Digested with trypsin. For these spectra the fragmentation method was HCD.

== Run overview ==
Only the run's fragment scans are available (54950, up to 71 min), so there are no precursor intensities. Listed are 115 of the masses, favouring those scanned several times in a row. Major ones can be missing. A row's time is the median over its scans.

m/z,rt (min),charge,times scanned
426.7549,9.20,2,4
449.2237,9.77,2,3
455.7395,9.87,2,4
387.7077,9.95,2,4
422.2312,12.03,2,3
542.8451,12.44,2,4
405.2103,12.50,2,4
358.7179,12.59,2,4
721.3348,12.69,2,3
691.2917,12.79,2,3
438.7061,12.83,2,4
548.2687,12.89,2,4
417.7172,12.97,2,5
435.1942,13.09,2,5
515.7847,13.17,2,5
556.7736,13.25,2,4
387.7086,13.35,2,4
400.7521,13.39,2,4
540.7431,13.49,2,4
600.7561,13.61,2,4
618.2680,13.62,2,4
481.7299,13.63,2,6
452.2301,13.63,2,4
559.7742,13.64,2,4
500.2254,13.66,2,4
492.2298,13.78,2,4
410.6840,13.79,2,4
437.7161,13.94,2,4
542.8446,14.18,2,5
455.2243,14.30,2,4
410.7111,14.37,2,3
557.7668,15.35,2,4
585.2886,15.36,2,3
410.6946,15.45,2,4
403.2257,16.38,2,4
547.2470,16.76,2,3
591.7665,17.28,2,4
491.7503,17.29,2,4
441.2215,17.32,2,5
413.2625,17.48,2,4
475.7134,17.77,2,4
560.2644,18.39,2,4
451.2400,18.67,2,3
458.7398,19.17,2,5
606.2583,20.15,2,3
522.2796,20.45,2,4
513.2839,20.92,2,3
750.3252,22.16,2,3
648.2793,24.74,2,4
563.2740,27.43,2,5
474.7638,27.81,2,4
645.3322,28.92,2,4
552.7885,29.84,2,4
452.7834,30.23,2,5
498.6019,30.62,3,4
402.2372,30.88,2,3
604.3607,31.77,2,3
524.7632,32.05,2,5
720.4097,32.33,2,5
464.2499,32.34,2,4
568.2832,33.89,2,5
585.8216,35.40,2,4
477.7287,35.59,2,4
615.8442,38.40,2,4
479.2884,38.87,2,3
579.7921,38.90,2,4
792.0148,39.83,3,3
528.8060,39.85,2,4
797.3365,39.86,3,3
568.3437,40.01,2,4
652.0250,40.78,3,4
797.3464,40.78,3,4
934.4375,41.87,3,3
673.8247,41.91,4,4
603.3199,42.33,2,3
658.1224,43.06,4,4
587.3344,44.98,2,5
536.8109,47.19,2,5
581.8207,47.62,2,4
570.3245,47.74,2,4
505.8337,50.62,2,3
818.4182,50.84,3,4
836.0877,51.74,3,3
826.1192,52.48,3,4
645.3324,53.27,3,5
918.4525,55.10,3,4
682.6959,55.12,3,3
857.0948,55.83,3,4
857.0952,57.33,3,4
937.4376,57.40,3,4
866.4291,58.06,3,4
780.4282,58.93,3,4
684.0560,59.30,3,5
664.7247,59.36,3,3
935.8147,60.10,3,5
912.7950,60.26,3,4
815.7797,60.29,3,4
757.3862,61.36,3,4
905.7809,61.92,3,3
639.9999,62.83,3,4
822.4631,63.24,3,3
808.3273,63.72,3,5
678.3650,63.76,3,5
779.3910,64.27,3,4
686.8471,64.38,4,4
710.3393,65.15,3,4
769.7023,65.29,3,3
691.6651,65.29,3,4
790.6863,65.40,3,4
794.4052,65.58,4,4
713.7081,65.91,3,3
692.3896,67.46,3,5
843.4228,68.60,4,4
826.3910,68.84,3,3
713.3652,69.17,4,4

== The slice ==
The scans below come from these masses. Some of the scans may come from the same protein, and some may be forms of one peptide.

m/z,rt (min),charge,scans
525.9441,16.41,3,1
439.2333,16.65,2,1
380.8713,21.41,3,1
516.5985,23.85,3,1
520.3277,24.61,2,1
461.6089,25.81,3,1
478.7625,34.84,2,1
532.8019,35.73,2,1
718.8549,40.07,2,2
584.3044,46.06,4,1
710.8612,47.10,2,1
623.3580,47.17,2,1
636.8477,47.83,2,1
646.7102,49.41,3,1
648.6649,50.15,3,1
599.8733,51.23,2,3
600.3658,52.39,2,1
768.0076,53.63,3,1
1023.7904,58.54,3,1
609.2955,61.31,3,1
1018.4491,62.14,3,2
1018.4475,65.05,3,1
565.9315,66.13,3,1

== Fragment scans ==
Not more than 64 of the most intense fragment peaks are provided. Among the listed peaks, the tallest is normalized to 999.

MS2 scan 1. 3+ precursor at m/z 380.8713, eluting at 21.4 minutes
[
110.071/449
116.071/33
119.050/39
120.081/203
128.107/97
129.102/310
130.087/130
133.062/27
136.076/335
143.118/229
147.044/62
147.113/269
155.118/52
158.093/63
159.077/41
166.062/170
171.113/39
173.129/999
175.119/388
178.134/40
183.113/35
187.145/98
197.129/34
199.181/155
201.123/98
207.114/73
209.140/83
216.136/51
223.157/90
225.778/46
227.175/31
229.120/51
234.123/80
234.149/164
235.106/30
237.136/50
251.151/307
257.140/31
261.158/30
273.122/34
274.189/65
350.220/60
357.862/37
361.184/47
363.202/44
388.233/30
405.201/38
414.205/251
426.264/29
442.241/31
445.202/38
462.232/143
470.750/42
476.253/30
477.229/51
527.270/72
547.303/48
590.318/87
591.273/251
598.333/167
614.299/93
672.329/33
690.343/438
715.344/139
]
Marked peaks: 175.119 y(1) +R, 361.184 y(3) +AD, 462.232 y(4) +T, 591.273 y(5) +E, 690.343 y(6) +V, 414.205 y(7)^2 +H, 470.750 y(8)^2 +L, 201.123 b(2) +SI, 158.093 y(1)-17, 273.122 y(2)-17, 445.202 y(4)-17, 672.329 y(6)-18, 405.201 y(7)-18^2, 183.113 b(2)-18, 173.129 a(2), 199.181 int(IL-28), 209.140 int(HV-28), 223.157 int(LH-28), 227.175 int(IL), 229.120 int(VE), 237.136 int(HV), 251.151 int(LH), 350.220 int(LHV), 110.071 Imm-H
Peptide candidates:
1) SILHVETADR 0.99

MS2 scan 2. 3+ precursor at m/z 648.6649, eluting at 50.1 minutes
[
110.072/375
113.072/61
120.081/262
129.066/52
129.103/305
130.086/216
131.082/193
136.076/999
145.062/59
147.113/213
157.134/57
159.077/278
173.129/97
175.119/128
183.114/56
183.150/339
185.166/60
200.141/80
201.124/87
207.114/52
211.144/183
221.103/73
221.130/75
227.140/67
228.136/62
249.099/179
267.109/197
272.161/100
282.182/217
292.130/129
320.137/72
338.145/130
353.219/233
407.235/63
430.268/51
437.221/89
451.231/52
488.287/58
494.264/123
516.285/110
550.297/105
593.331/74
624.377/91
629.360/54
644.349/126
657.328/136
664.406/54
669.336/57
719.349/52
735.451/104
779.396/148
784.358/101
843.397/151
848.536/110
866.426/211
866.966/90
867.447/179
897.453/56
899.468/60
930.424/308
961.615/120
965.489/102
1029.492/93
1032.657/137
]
Marked peaks: 147.113 y(1) +K, 407.235 y(3) +M[Oxidation]I, 494.264 y(4) +S, 657.328 y(5) +Y, 843.397 y(7) +GE, 930.424 y(8) +S, 1029.492 y(9) +V, 159.077 b(2) +SA, 272.161 b(3) +L, 624.377 b(7), 129.103 y(1)-18, 130.086 y(1)-17, 430.268 y(4)-64, 593.331 y(5)-64, 779.396 y(7)-64, 866.426 y(8)-64, 965.489 y(9)-64, 131.082 a(2), 282.182 int(ALP), 353.219 int(PIAA), 516.285 int(PIAAY), 136.076 Imm-Y
Peptide candidates:
1) SALPIAAYQVSGEYSM[Oxidation]IK 0.99
From: Delta-aminolevulinic acid dehydratase (LOC123143700, A0A3B6QDX1)

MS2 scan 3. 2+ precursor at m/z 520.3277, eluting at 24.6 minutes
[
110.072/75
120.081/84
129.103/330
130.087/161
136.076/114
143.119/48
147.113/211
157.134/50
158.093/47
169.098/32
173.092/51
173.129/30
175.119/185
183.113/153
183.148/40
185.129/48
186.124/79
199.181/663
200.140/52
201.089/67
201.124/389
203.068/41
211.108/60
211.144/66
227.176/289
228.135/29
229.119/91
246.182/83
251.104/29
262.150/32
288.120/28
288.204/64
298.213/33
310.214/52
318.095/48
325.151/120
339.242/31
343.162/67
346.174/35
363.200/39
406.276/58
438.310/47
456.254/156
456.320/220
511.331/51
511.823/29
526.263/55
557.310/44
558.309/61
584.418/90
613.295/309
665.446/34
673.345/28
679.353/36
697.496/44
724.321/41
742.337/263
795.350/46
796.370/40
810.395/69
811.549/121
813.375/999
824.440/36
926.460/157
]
Marked peaks: 147.113 y(1) +K, 246.182 y(2) +V, 456.320 y(4) +PI, 584.418 y(5) +K, 697.496 y(6) +L, 811.549 y(7) +N, 406.276 y(7)^2, 229.119 b(2) +EV, 343.162 b(3) +N, 456.254 b(4) +L, 129.103 y(1)-18, 130.087 y(1)-17, 438.310 y(4)-18, 211.108 b(2)-18, 325.151 b(3)-18, 201.124 a(2), 511.331 p-18^2, 511.823 p-17^2, 310.214 int(PIV), 339.242 int(LKP)
Peptide candidates:
1) EVNLKPIVK 0.99

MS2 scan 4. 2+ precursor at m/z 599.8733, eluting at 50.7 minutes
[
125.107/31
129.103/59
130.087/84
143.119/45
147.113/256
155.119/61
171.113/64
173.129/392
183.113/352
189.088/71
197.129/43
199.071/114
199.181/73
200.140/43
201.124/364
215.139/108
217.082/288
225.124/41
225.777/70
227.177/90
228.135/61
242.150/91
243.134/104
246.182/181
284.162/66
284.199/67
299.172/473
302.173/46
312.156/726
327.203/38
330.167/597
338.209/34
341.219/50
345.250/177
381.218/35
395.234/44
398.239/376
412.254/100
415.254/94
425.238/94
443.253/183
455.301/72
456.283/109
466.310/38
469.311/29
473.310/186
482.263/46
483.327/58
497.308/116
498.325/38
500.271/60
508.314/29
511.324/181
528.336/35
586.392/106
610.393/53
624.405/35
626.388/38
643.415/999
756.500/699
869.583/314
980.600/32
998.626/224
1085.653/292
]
Marked peaks: 147.113 y(1) +K, 246.182 y(2) +V, 345.250 y(3) +V, 473.310 y(4) +Q, 586.392 y(5) +I, 643.415 y(6) +G, 756.500 y(7) +L, 869.583 y(8) +L, 998.626 y(9) +E, 1085.653 y(10) +S, 201.124 b(2) +LS, 330.167 b(3) +E, 443.253 b(4) +L, 129.103 y(1)-18, 130.087 y(1)-17, 455.301 y(4)-18, 456.283 y(4)-17, 626.388 y(6)-17, 183.113 b(2)-18, 312.156 b(3)-18, 425.238 b(4)-18, 173.129 a(2), 302.173 a(3), 415.254 a(4), 143.119 int(LG-28), 171.113 int(LG), 189.088 int(SE-28), 199.071 int(SE-18), 199.181 int(LL-28), 200.140 int(QV-28), 215.139 int(EL-28), 217.082 int(SE), 225.124 int(EL-18), 227.177 int(LL), 228.135 int(QV), 242.150 int(IQ), 243.134 int(EL), 284.199 int(LLG), 299.172 int(GIQ), 327.203 int(QVV), 341.219 int(IQV), 398.239 int(GIQV), 412.254 int(LGIQ)
Peptide candidates:
1) LSELLGIQVVK 0.99

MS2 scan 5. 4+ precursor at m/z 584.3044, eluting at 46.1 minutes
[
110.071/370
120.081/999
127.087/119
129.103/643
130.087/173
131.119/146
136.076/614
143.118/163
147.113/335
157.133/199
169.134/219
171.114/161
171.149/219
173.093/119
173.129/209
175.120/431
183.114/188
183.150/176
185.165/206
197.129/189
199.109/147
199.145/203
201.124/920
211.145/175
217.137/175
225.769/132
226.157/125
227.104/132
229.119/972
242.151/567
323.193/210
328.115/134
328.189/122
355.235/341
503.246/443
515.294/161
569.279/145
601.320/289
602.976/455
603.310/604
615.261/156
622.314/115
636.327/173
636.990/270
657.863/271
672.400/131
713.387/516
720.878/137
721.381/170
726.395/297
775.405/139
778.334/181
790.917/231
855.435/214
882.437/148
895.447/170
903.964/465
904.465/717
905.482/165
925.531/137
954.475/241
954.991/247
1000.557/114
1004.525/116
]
Marked peaks: 175.120 y(1) +R, 323.193 y(5)^2, 515.294 y(9)^2, 601.320 y(11)^2 +GD, 657.863 y(12)^2 +L, 726.395 y(13)^2 +H, 790.917 y(14)^2 +E, 855.435 y(15)^2 +E, 903.964 y(16)^2 +P, 602.976 y(16)^3, 954.475 y(17)^2 +T, 229.119 b(2) +VE, 328.189 b(3) +V, 895.447 y(16)-17^2, 201.124 a(2), 110.071 Imm-H, 603.310 y(16)^3 M+1, 904.465 y(16)^2 M+1
Peptide candidates:
1) VEVVTPEEHLGDVIGDLNSRR 0.99

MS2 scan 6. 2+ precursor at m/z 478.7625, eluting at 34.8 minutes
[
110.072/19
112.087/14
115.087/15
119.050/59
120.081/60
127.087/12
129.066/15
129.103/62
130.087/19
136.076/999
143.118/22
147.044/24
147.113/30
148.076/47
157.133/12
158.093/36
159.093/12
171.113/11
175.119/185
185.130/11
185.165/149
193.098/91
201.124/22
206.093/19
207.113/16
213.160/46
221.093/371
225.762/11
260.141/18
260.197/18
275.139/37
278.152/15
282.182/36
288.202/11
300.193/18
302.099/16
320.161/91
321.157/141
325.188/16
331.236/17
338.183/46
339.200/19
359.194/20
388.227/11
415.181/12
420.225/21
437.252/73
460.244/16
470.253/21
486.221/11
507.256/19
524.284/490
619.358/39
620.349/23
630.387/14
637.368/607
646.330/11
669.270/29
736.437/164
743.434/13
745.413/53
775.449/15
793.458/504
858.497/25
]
Marked peaks: 175.119 y(1) +R, 338.183 y(2) +Y, 437.252 y(3) +V, 524.284 y(4) +S, 637.368 y(5) +L, 736.437 y(6) +V, 793.458 y(7) +G, 221.093 b(2) +YG, 320.161 b(3) +V, 158.093 y(1)-17, 321.157 y(2)-17, 420.225 y(3)-17, 507.256 y(4)-17, 619.358 y(5)-18, 775.449 y(7)-18, 388.227 y(7)-18^2, 193.098 a(2), 470.253 p-17^2, 185.165 int(VL-28), 201.124 int(LS), 213.160 int(VL), 282.182 int(VLS-18), 300.193 int(VLS), 112.087 Imm-R-17, 136.076 Imm-Y
Peptide candidates:
1) YGVLSVYR 0.99

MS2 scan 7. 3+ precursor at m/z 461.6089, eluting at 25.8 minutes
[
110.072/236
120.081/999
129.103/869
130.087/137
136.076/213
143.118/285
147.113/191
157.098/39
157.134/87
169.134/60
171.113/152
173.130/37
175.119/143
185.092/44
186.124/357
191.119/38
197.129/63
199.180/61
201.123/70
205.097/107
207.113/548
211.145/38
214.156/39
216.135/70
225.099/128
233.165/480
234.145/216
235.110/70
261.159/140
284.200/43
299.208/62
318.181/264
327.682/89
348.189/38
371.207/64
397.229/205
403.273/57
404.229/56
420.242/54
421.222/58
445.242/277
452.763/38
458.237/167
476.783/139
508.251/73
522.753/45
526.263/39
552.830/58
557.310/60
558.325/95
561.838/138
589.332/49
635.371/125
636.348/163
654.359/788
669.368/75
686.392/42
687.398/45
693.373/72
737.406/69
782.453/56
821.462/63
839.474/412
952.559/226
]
Marked peaks: 147.113 y(1) +K, 234.145 y(2) +S, 371.207 y(3) +H, 458.237 y(4) +S, 557.310 y(5) +V, 654.359 y(6) +P, 327.682 y(6)^2, 782.453 y(7) +K, 839.474 y(8) +G, 420.242 y(8)^2, 952.559 y(9) +I, 476.783 y(9)^2, 561.838 y(11)^2 +GI, 635.371 y(12)^2 +F, 261.159 b(2) +IF, 318.181 b(3) +G, 129.103 y(1)-18, 130.087 y(1)-17, 216.135 y(2)-18, 636.348 y(6)-18, 821.462 y(8)-18, 552.830 y(11)-18^2, 233.165 a(2), 143.118 int(GI-28), 169.134 int(PV-28), 171.113 int(GI), 186.124 int(GK), 197.129 int(PV), 205.097 int(FG), 225.099 int(SH), 284.200 int(GII), 299.208 int(IGK), 421.222 int(PVSH), 508.251 int(PVSHS), 110.072 Imm-H, 120.081 Imm-F
Peptide candidates:
1) IFGIIGKPVSHSK 0.99

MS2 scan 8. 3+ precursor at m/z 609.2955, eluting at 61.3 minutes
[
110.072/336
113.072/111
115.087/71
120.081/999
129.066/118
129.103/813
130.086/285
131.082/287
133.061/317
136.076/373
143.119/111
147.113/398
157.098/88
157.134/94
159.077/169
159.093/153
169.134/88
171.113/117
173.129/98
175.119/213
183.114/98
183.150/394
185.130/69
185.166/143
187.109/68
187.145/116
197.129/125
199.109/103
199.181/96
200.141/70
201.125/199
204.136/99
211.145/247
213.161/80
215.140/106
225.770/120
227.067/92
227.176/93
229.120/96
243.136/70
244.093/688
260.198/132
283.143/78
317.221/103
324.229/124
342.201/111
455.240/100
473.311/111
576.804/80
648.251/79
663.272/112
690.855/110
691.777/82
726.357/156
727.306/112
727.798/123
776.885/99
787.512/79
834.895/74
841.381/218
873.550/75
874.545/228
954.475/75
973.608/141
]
Marked peaks: 147.113 y(1) +K, 260.198 y(2) +L, 187.145 y(3)^2 +I, 576.804 y(10)^2, 690.855 y(12)^2 +LD, 776.885 y(14)^2 +GD, 159.077 b(2) +AS, 129.103 y(1)-18, 130.086 y(1)-17, 131.082 a(2)
Peptide candidates:
1) ASDGDLDNTGIIDQILK + a potassium ion in place of a proton (+37.956 Da) (site open) 0.40
2) ASNTGDPSSVSAM[Oxidation]SSLGLK picked at isotope +1 0.15
3) something else 0.45

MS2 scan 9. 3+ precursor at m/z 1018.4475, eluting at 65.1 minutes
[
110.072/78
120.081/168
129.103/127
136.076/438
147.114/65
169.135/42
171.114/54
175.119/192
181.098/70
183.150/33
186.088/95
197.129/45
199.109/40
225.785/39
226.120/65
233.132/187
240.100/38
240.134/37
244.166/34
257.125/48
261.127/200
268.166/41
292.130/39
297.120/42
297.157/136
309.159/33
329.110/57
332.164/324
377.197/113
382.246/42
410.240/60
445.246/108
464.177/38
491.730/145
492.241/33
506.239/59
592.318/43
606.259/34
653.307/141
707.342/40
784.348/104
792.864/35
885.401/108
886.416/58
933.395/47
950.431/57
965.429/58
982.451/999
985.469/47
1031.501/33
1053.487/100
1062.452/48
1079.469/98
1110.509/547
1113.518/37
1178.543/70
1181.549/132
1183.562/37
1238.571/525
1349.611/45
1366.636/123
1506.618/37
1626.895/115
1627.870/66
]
Marked peaks: 175.119 y(1) +R, 377.197 y(3) +AM, 506.239 y(4) +E, 653.307 y(5) +F, 784.348 y(6) +M, 885.401 y(7) +T, 982.451 y(8) +P, 491.730 y(8)^2, 1053.487 y(9) +A, 1110.509 y(10) +G, 1181.549 y(11) +A, 1238.571 y(12) +G, 1366.636 y(13) +Q, 261.127 b(2) +M[Oxidation]I, 332.164 b(3) +A, 445.246 b(4) +L, 592.318 b(5) +F, 707.342 b(6) +D, 950.431 b(8) +NE, 1079.469 b(9) +E, 1178.543 b(10) +V, 965.429 y(8)-17, 1349.611 y(13)-17, 197.129 b(2)-64, 268.166 b(3)-64, 933.395 b(8)-17, 1062.452 b(9)-17, 233.132 a(2), 171.114 int(PT-28), 181.098 int(PT-18), 186.088 int(QG), 199.109 int(PT), 226.120 int(GAP), 257.125 int(QGA), 292.130 int(YQ), 297.157 int(AGAP), 606.259 int(PTMFE), 120.081 Imm-F, 136.076 Imm-Y
Peptide candidates:
1) M[Oxidation]IALFDNEEVGSDSYQGAGAPTMFEAMR 0.99

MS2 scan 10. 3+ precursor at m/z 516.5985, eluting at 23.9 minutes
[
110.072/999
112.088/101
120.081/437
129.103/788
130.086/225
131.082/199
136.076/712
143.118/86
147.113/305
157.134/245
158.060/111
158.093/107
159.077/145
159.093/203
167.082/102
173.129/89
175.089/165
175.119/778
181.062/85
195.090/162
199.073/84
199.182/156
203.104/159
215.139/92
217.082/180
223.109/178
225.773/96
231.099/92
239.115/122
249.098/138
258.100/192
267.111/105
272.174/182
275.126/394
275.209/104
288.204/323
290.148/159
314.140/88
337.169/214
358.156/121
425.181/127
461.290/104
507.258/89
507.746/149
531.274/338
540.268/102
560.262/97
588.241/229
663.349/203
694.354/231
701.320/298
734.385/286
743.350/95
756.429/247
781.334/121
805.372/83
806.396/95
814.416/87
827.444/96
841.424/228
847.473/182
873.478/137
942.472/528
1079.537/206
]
Marked peaks: 147.113 y(1) +K, 275.209 y(2) +K, 461.290 y(3) +W, 663.349 y(5) +SD, 734.385 y(6) +A, 847.473 y(7) +I, 231.099 b(2) +TE, 425.181 b(4) +GH, 588.241 b(5) +Y, 701.320 b(6) +I, 814.416 b(7) +I, 129.103 y(1)-18, 130.086 y(1)-17, 203.104 a(2), 358.156 int(GHY), 110.072 Imm-H, 136.076 Imm-Y, 159.093 Imm-W
Peptide candidates:
1) TEGHYIIASDWKK 0.99

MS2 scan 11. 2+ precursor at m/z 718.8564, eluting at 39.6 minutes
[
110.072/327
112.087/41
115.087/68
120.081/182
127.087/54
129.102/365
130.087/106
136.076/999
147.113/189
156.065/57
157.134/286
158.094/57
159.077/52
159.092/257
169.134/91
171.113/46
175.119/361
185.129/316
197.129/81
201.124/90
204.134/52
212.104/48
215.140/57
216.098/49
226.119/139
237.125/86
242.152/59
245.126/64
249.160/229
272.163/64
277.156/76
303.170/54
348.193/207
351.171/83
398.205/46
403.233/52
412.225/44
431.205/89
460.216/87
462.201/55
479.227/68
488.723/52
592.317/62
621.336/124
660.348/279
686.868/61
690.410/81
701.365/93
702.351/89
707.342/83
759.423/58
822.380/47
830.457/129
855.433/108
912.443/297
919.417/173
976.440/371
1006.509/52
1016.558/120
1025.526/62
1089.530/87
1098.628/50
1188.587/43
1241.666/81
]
Marked peaks: 147.113 y(1) +K, 204.134 y(2) +G, 351.171 y(3) +M[Oxidation], 479.227 y(4) +Q, 592.317 y(5) +I, 707.342 y(6) +D, 822.380 y(7) +D, 919.417 y(8) +P, 460.216 y(8)^2, 976.440 y(9) +G, 488.723 y(9)^2, 1089.530 y(10) +L, 185.129 b(2) +AI, 348.193 b(3) +Y, 129.102 y(1)-18, 130.087 y(1)-17, 462.201 y(4)-17, 912.443 y(9)-64, 1025.526 y(10)-64, 1188.587 y(11)-64, 157.134 a(2), 136.076 Imm-Y
Peptide candidates:
1) AIYLGPDDIQM[Oxidation]GK 0.99

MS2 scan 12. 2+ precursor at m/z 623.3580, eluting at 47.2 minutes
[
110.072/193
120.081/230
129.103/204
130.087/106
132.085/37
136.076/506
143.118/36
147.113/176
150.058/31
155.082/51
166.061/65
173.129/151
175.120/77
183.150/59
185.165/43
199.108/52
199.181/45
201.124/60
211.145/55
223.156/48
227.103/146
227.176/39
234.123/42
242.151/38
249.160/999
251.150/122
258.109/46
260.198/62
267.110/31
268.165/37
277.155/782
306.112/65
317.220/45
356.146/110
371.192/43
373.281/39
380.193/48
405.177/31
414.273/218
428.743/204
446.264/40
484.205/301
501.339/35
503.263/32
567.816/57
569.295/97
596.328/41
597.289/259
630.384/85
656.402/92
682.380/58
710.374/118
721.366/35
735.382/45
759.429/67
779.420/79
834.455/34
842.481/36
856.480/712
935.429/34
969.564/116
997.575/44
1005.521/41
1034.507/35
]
Marked peaks: 147.113 y(1) +K, 260.198 y(2) +L, 373.281 y(3) +I, 501.339 y(4) +Q, 630.384 y(5) +E, 759.429 y(6) +E, 856.480 y(7) +P, 428.743 y(7)^2, 969.564 y(8) +I, 277.155 b(2) +IY, 129.103 y(1)-18, 130.087 y(1)-17, 249.160 a(2), 183.150 int(IP-28), 199.108 int(PE-28), 199.181 int(IL-28), 211.145 int(IP), 227.103 int(PE), 227.176 int(IL), 242.151 int(QI), 258.109 int(EQ), 356.146 int(PEE), 371.192 int(EQI), 484.205 int(PEEQ), 597.289 int(PEEQI), 710.374 int(PEEQIL), 136.076 Imm-Y
Peptide candidates:
1) IYIPEEQILK 0.99

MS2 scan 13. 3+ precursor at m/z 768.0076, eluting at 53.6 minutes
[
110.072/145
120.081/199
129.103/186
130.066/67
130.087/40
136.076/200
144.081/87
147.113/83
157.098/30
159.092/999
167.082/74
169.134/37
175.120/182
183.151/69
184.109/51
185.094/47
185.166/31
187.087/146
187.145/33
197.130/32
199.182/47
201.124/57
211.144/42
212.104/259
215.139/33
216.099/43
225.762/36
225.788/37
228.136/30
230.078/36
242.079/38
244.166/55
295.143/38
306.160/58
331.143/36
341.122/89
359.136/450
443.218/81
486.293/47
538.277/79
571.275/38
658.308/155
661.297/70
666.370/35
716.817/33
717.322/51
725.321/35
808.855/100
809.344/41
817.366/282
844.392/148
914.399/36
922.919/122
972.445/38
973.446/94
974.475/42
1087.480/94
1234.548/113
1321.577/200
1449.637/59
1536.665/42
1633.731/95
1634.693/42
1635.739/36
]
Marked peaks: 175.120 y(1) +R, 306.160 y(2) +M, 443.218 y(3) +H, 571.275 y(4) +Q, 658.308 y(5) +S, 844.392 y(6) +W, 973.446 y(7) +E, 1087.480 y(8) +N, 1234.548 y(9) +F, 1321.577 y(10) +S, 661.297 y(10)^2, 1449.637 y(11) +Q, 725.321 y(11)^2, 1536.665 y(12) +S, 1633.731 y(13) +P, 817.366 y(13)^2, 922.919 y(15)^2 +PN, 972.445 y(16)^2 +V, 359.136 b(3) +DGW, 716.817 y(11)-17^2, 808.855 y(13)-17^2, 914.399 y(15)-17^2, 341.122 b(3)-18, 331.143 a(3), 157.098 int(PS-28), 167.082 int(PS-18), 169.134 int(VP-28), 184.109 int(PN-28), 185.094 int(PS), 197.130 int(VP), 212.104 int(PN), 216.099 int(SQ), 110.072 Imm-H, 120.081 Imm-F, 159.092 Imm-W, 717.322 y(11)-17^2 M+1
Peptide candidates:
1) DGWVPNPSQSFNEWSQHMR 0.99

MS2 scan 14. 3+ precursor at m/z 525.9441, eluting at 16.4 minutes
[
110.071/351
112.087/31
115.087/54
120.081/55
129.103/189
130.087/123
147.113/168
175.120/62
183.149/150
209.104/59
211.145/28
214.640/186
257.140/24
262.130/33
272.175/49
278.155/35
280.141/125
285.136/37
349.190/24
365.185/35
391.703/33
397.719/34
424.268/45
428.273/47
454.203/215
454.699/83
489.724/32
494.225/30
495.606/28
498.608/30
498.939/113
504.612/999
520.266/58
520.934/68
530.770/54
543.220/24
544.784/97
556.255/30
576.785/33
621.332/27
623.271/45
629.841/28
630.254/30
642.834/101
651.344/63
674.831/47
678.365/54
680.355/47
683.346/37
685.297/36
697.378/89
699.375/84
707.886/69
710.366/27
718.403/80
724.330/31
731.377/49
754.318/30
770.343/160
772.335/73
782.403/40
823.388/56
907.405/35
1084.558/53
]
Marked peaks: 175.120 y(1) +R, 272.175 y(2) +P, 428.273 y(3) +R, 214.640 y(3)^2, 697.378 y(6) +PGD, 349.190 y(6)^2, 397.719 y(7)^2 +P, 576.785 y(11)^2, 683.346 y(13)^2 +GR, 211.145 b(2) +PL, 424.268 b(4) +GR, 782.403 b(8), 391.703 b(8)^2, 680.355 y(6)-17, 544.784 y(11)-64^2, 651.344 y(13)-64^2, 674.831 y(13)-17^2, 731.377 y(14)-17^2, 718.403 b(8)-64, 1084.558 b(12)-64, 183.149 a(2), 504.612 p-64^3, 520.266 p-17^3, 112.087 Imm-R-17
Peptide candidates:
1) PLGRPM[Oxidation]GGPPGDRPR 0.95

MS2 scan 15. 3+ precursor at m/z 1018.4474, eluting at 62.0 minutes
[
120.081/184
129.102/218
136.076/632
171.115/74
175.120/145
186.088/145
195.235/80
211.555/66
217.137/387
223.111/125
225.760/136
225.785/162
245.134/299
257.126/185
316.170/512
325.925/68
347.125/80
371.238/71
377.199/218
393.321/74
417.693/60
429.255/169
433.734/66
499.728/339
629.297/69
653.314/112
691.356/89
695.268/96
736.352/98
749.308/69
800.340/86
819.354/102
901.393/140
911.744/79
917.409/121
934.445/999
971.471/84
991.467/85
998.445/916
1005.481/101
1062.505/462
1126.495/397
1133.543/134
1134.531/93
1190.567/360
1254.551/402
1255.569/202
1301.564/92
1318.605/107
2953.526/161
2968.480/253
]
Same precursor as scan 9, but 3 min earlier. A modification may sit on another residue here, which would move the fragments between the two sites. Shared peaks include scan 9's y(1), y(3) and y(5).
Marked peaks: 175.120 y(1) +R, 377.199 y(3) +AM, 653.314 y(5) +FE, 800.340 y(6) +M[Oxidation], 901.393 y(7) +T, 998.445 y(8) +P, 499.728 y(8)^2, 1126.495 y(10) +GA, 1254.551 y(12) +GA, 245.134 b(2) +MI, 316.170 b(3) +A, 429.255 b(4) +L, 691.356 b(6) +FD, 934.445 b(8) +NE, 736.352 y(6)-64, 1005.481 y(9)-64, 1062.505 y(10)-64, 1133.543 y(11)-64, 1190.567 y(12)-64, 917.409 b(8)-17, 217.137 a(2), 186.088 int(QG), 257.126 int(QGA), 120.081 Imm-F, 136.076 Imm-Y
Peptide candidates:
1) MIALFDNEEVGSDSYQGAGAPTM[Oxidation]FEAMR 0.90

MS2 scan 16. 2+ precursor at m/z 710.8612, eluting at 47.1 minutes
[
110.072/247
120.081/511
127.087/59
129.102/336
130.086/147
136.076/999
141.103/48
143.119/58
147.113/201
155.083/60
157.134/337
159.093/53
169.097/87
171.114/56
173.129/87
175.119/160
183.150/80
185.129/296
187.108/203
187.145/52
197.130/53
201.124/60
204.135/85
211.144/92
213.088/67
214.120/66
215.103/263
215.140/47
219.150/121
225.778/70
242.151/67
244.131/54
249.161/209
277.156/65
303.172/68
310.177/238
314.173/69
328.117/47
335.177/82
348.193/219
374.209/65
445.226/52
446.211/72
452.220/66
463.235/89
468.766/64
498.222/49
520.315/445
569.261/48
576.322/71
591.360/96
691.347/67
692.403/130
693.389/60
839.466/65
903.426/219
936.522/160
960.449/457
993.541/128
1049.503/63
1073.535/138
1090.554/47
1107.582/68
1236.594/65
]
Compared with scan 11, this peptide measures about 15.99 Da lighter. Recurring here: that scan's b(2), b(3), y(1) and y(2). Moved by the same mass: scan 11's y(3) to 335.177, y(4) to 463.235, y(5) to 576.322, y(6) to 691.347, y(8) to 903.426.
Marked peaks: 147.113 y(1) +K, 204.135 y(2) +G, 335.177 y(3) +M, 463.235 y(4) +Q, 576.322 y(5) +I, 691.347 y(6) +D, 903.426 y(8) +PD, 452.220 y(8)^2, 960.449 y(9) +G, 1073.535 y(10) +L, 1236.594 y(11) +Y, 185.129 b(2) +AI, 348.193 b(3) +Y, 129.102 y(1)-18, 130.086 y(1)-17, 187.108 y(2)-17, 445.226 y(4)-18, 446.211 y(4)-17, 157.134 a(2), 127.087 int(GP-28), 143.119 int(LG-28), 155.083 int(GP), 171.114 int(LG), 213.088 int(PD), 242.151 int(IQ), 249.161 int(IY-28), 277.156 int(IY), 328.117 int(PDD), 569.261 int(PDDIQ), 136.076 Imm-Y
Peptide candidates:
1) AIYLGPDDIQMGK 0.99

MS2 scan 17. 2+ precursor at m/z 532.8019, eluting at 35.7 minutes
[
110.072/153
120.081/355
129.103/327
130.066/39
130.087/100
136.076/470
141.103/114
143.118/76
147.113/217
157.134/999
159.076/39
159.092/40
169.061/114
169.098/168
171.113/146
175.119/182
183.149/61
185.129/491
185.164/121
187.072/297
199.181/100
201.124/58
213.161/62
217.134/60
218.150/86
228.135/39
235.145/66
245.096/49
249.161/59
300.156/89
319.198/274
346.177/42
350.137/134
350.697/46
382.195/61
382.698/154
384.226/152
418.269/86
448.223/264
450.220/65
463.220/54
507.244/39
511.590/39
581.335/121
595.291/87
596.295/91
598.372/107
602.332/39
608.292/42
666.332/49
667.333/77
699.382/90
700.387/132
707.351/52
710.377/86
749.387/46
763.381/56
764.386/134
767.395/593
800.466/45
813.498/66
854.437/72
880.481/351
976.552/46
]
Marked peaks: 147.113 y(1) +K, 218.150 y(2) +A, 319.198 y(3) +T, 418.269 y(4) +V, 581.335 y(5) +Y, 710.377 y(6) +E, 767.395 y(7) +G, 880.481 y(8) +L, 185.129 b(2) +AL, 129.103 y(1)-18, 130.087 y(1)-17, 201.124 y(2)-17, 749.387 y(7)-18, 157.134 a(2), 143.118 int(LG-28), 171.113 int(LG), 350.137 int(GEY), 463.220 int(LGEY), 136.076 Imm-Y
Peptide candidates:
1) ALLGEYVTAK 0.99
Apparently also in the isolation window: EGLPAFPM[Oxidation]GK, charge 2, m/z 531.77; its peaks: 187.072 b(2), 300.156 b(3), 448.223 y(4), 595.291 y(5), 666.332 y(6), 763.381 y(7)

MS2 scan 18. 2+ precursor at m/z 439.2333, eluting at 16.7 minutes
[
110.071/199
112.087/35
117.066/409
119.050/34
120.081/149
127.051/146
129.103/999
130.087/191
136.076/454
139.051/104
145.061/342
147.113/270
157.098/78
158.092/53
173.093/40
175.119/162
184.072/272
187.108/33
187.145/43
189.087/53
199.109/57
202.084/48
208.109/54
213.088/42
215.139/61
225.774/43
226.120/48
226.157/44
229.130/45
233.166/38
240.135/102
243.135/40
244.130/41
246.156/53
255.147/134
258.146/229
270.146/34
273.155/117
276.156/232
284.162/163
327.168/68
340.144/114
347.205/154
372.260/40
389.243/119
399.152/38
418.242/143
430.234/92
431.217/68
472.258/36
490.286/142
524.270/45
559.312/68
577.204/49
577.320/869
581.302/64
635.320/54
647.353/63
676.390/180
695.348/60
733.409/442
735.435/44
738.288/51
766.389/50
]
Marked peaks: 147.113 y(1) +K, 276.156 y(2) +E, 389.243 y(3) +L, 490.286 y(4) +T, 577.320 y(5) +S, 676.390 y(6) +V, 733.409 y(7) +G, 145.061 b(2) +GS, 202.084 b(3) +G, 129.103 y(1)-18, 130.087 y(1)-17, 258.146 y(2)-18, 559.312 y(5)-18, 127.051 b(2)-18, 184.072 b(3)-18, 117.066 a(2), 430.234 p-18^2, 157.098 int(GV), 187.108 int(VS), 187.145 int(TL-28), 189.087 int(ST), 215.139 int(TL), 226.120 int(SGV-18), 243.135 int(LE), 244.130 int(SGV), 431.217 int(STLE)
Peptide candidates:
1) GSGVSTLEK 0.99

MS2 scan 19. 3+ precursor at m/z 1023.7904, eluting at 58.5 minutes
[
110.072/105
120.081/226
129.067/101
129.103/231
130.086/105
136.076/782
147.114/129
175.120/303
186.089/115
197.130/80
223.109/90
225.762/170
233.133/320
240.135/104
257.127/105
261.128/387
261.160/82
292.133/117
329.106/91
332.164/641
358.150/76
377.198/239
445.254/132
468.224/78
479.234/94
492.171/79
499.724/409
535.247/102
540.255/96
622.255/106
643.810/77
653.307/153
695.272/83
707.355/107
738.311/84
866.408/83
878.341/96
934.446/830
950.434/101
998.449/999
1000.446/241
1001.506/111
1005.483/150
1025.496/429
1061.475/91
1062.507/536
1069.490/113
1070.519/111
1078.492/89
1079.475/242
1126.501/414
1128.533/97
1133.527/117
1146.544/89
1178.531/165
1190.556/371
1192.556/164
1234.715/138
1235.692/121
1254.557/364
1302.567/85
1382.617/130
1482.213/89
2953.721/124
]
Compared with scan 9, the neutral mass is about 16.03 Da heavier. The peaks in common include that scan's b(4), b(6), b(8), b(9), b(10), y(1), y(3) and y(5).
Marked peaks: 175.120 y(1) +R, 377.198 y(3) +AM, 653.307 y(5) +FE, 998.449 y(8) +PTM[Oxidation], 499.724 y(8)^2, 1069.490 y(9) +A, 535.247 y(9)^2, 1126.501 y(10) +G, 1254.557 y(12) +GA, 1382.617 y(13) +Q, 261.128 b(2) +M[Oxidation]I, 332.164 b(3) +A, 445.254 b(4) +L, 707.355 b(6) +FD, 950.434 b(8) +NE, 1079.475 b(9) +E, 1178.531 b(10) +V, 934.446 y(8)-64, 1005.483 y(9)-64, 1062.507 y(10)-64, 197.130 b(2)-64, 1061.475 b(9)-18, 233.133 a(2), 129.067 int(GA), 186.089 int(QG), 257.127 int(QGA), 261.160 int(LF), 292.133 int(YQ), 622.255 int(PTM[Oxidation]FE), 120.081 Imm-F, 136.076 Imm-Y
Peptide candidates:
1) M[Oxidation]IALFDNEEVGSDSYQGAGAPTM[Oxidation]FEAMR 0.90

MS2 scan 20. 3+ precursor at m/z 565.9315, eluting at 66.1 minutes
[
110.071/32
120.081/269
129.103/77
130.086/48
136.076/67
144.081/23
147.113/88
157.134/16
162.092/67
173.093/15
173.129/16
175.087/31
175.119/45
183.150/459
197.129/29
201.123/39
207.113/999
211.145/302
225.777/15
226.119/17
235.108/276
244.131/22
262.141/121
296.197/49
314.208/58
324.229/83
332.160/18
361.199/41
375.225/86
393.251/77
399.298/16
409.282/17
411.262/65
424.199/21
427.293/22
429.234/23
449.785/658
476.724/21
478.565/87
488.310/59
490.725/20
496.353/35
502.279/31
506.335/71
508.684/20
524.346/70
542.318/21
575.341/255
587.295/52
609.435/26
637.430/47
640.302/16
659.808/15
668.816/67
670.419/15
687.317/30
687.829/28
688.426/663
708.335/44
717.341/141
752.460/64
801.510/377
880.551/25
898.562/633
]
Marked peaks: 314.208 b(3) +LLS, 427.293 b(4) +L, 524.346 b(5) +P, 637.430 b(6) +L, 752.460 b(7) +D, 296.197 b(3)-18, 409.282 b(4)-18, 506.335 b(5)-18, 399.298 a(4), 496.353 a(5), 609.435 a(6)
Peptide candidates:
1) LLSLPLDMNADQSM[Oxidation]M picked at isotope +1 0.40
2) DFPGLVIAEEPEWR with a potassium ion in place of a proton (+37.956 Da); the site is not settled 0.30
3) something else 0.30

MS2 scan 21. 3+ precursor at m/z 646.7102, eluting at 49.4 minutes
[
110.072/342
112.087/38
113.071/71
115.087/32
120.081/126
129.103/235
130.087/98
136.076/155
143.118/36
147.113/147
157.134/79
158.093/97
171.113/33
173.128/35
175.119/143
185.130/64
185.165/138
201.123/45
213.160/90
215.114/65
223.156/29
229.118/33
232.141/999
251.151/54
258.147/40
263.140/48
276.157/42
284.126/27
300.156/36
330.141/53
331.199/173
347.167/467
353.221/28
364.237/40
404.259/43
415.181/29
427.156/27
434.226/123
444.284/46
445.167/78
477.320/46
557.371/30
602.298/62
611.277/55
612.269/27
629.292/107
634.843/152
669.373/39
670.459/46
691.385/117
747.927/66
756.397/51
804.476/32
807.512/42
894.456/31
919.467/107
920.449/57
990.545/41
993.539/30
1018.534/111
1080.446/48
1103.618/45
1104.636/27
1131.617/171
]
Marked peaks: 147.113 y(1) +K, 331.199 y(3) +PS, 444.284 y(4) +L, 557.371 y(5) +I, 807.512 y(7) +HL, 404.259 y(7)^2, 171.113 b(2) +VA, 669.373 b(6), 756.397 b(7) +S, 919.467 b(8) +Y, 1018.534 b(9) +V, 1131.617 b(10) +L, 634.843 b(11)^2 +H, 691.385 b(12)^2 +L, 747.927 b(13)^2 +I, 804.476 b(14)^2 +L, 129.103 y(1)-18, 130.087 y(1)-17, 143.118 a(2), 990.545 a(9), 1103.618 a(10), 364.237 int(LHL), 477.320 int(LHLI), 110.072 Imm-H, 112.087 Imm-R-17, 136.076 Imm-Y
Peptide candidates:
1) VALRNDSYVLHLILPSK 0.99

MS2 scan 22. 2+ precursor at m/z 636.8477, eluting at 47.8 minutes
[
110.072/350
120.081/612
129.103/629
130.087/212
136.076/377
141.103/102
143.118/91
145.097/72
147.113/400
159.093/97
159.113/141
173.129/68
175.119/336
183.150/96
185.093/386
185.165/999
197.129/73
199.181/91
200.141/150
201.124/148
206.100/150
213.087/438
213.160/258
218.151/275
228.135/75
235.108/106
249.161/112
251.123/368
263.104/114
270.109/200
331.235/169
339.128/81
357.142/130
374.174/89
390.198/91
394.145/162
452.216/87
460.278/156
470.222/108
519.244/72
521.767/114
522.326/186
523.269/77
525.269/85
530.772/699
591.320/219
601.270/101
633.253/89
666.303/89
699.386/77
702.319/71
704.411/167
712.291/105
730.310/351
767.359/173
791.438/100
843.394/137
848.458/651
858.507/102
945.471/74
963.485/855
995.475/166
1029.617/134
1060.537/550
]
Marked peaks: 147.113 y(1) +K, 218.151 y(2) +A, 331.235 y(3) +I, 460.278 y(4) +E, 591.320 y(5) +M, 704.411 y(6) +L, 791.438 y(7) +S, 848.458 y(8) +G, 963.485 y(9) +D, 1060.537 y(10) +P, 530.772 y(10)^2, 213.160 b(2) +VL, 129.103 y(1)-18, 130.087 y(1)-17, 200.141 y(2)-18, 201.124 y(2)-17, 945.471 y(9)-18, 521.767 y(10)-18^2, 185.165 a(2), 185.093 int(PD-28), 213.087 int(PD), 270.109 int(PDG), 357.142 int(PDGS), 374.174 int(LME), 601.270 int(PDGSLM)
Peptide candidates:
1) VLPDGSLMEIAK 0.99

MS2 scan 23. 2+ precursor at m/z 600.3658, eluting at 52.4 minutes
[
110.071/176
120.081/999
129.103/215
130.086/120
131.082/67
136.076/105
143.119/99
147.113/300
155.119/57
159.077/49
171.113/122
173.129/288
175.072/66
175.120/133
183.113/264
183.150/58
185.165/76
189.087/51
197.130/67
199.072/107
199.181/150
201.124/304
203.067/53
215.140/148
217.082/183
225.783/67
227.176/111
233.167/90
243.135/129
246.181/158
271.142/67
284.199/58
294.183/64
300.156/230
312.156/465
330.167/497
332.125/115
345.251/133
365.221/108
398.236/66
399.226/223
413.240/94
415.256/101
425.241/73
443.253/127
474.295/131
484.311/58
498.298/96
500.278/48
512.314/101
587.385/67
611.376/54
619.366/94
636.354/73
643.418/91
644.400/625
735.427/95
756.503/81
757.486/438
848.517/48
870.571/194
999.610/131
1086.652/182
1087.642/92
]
Against scan 4, this peptide measures about 0.99 Da heavier. The peaks in common include scan 4's b(2), b(3), b(4), y(1), y(2) and y(3). Shifted by that mass: that scan's y(4) to 474.295, y(5) to 587.385, y(6) to 644.400, y(7) to 757.486, y(8) to 870.571.
Marked peaks: 147.113 y(1) +K, 246.181 y(2) +V, 345.251 y(3) +V, 474.295 y(4) +Q[Deamidated], 587.385 y(5) +I, 644.400 y(6) +G, 757.486 y(7) +L, 870.571 y(8) +L, 999.610 y(9) +E, 1086.652 y(10) +S, 201.124 b(2) +LS, 330.167 b(3) +E, 443.253 b(4) +L, 129.103 y(1)-18, 130.086 y(1)-17, 183.113 b(2)-18, 312.156 b(3)-18, 425.241 b(4)-18, 173.129 a(2), 415.256 a(4), 143.119 int(LG-28), 171.113 int(LG), 189.087 int(SE-28), 199.072 int(SE-18), 199.181 int(LL-28), 215.140 int(EL-28), 217.082 int(SE), 227.176 int(LL), 243.135 int(EL), 284.199 int(LLG), 300.156 int(GIQ[Deamidated]), 399.226 int(GIQ[Deamidated]V), 413.240 int(ELLG)
Peptide candidates:
1) LSELLGIQ[Deamidated]VVK 0.99

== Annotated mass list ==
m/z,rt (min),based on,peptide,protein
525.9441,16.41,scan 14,PLGRPM[Oxidation]GGPPGDRPR,-
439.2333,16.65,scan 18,GSGVSTLEK,-
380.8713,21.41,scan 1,SILHVETADR,-
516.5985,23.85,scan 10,TEGHYIIASDWKK,-
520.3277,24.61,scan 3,EVNLKPIVK,-
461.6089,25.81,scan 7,IFGIIGKPVSHSK,-
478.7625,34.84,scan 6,YGVLSVYR,-
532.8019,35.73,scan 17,ALLGEYVTAK,-
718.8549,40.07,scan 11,AIYLGPDDIQM[Oxidation]GK,-
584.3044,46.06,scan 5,VEVVTPEEHLGDVIGDLNSRR,-
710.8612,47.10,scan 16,AIYLGPDDIQMGK,-
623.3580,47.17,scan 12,IYIPEEQILK,-
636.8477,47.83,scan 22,VLPDGSLMEIAK,-
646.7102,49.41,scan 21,VALRNDSYVLHLILPSK,-
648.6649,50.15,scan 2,SALPIAAYQVSGEYSM[Oxidation]IK,Delta-aminolevulinic acid dehydratase (A0A3B6QDX1)
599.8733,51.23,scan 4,LSELLGIQVVK,-
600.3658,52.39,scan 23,LSELLGIQ[Deamidated]VVK,-
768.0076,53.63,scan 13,DGWVPNPSQSFNEWSQHMR,-
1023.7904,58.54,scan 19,M[Oxidation]IALFDNEEVGSDSYQGAGAPTM[Oxidation]FEAMR,-
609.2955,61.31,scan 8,"ASDGDLDNTGIIDQILK, carrying a potassium ion in place of a proton (+37.956 Da) at an undetermined site (only a guess)",-
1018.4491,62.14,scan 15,MIALFDNEEVGSDSYQGAGAPTM[Oxidation]FEAMR,-
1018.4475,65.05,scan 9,M[Oxidation]IALFDNEEVGSDSYQGAGAPTMFEAMR,-
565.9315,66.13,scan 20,LLSLPLDMNADQSM[Oxidation]M picked at isotope +1 (only a guess),-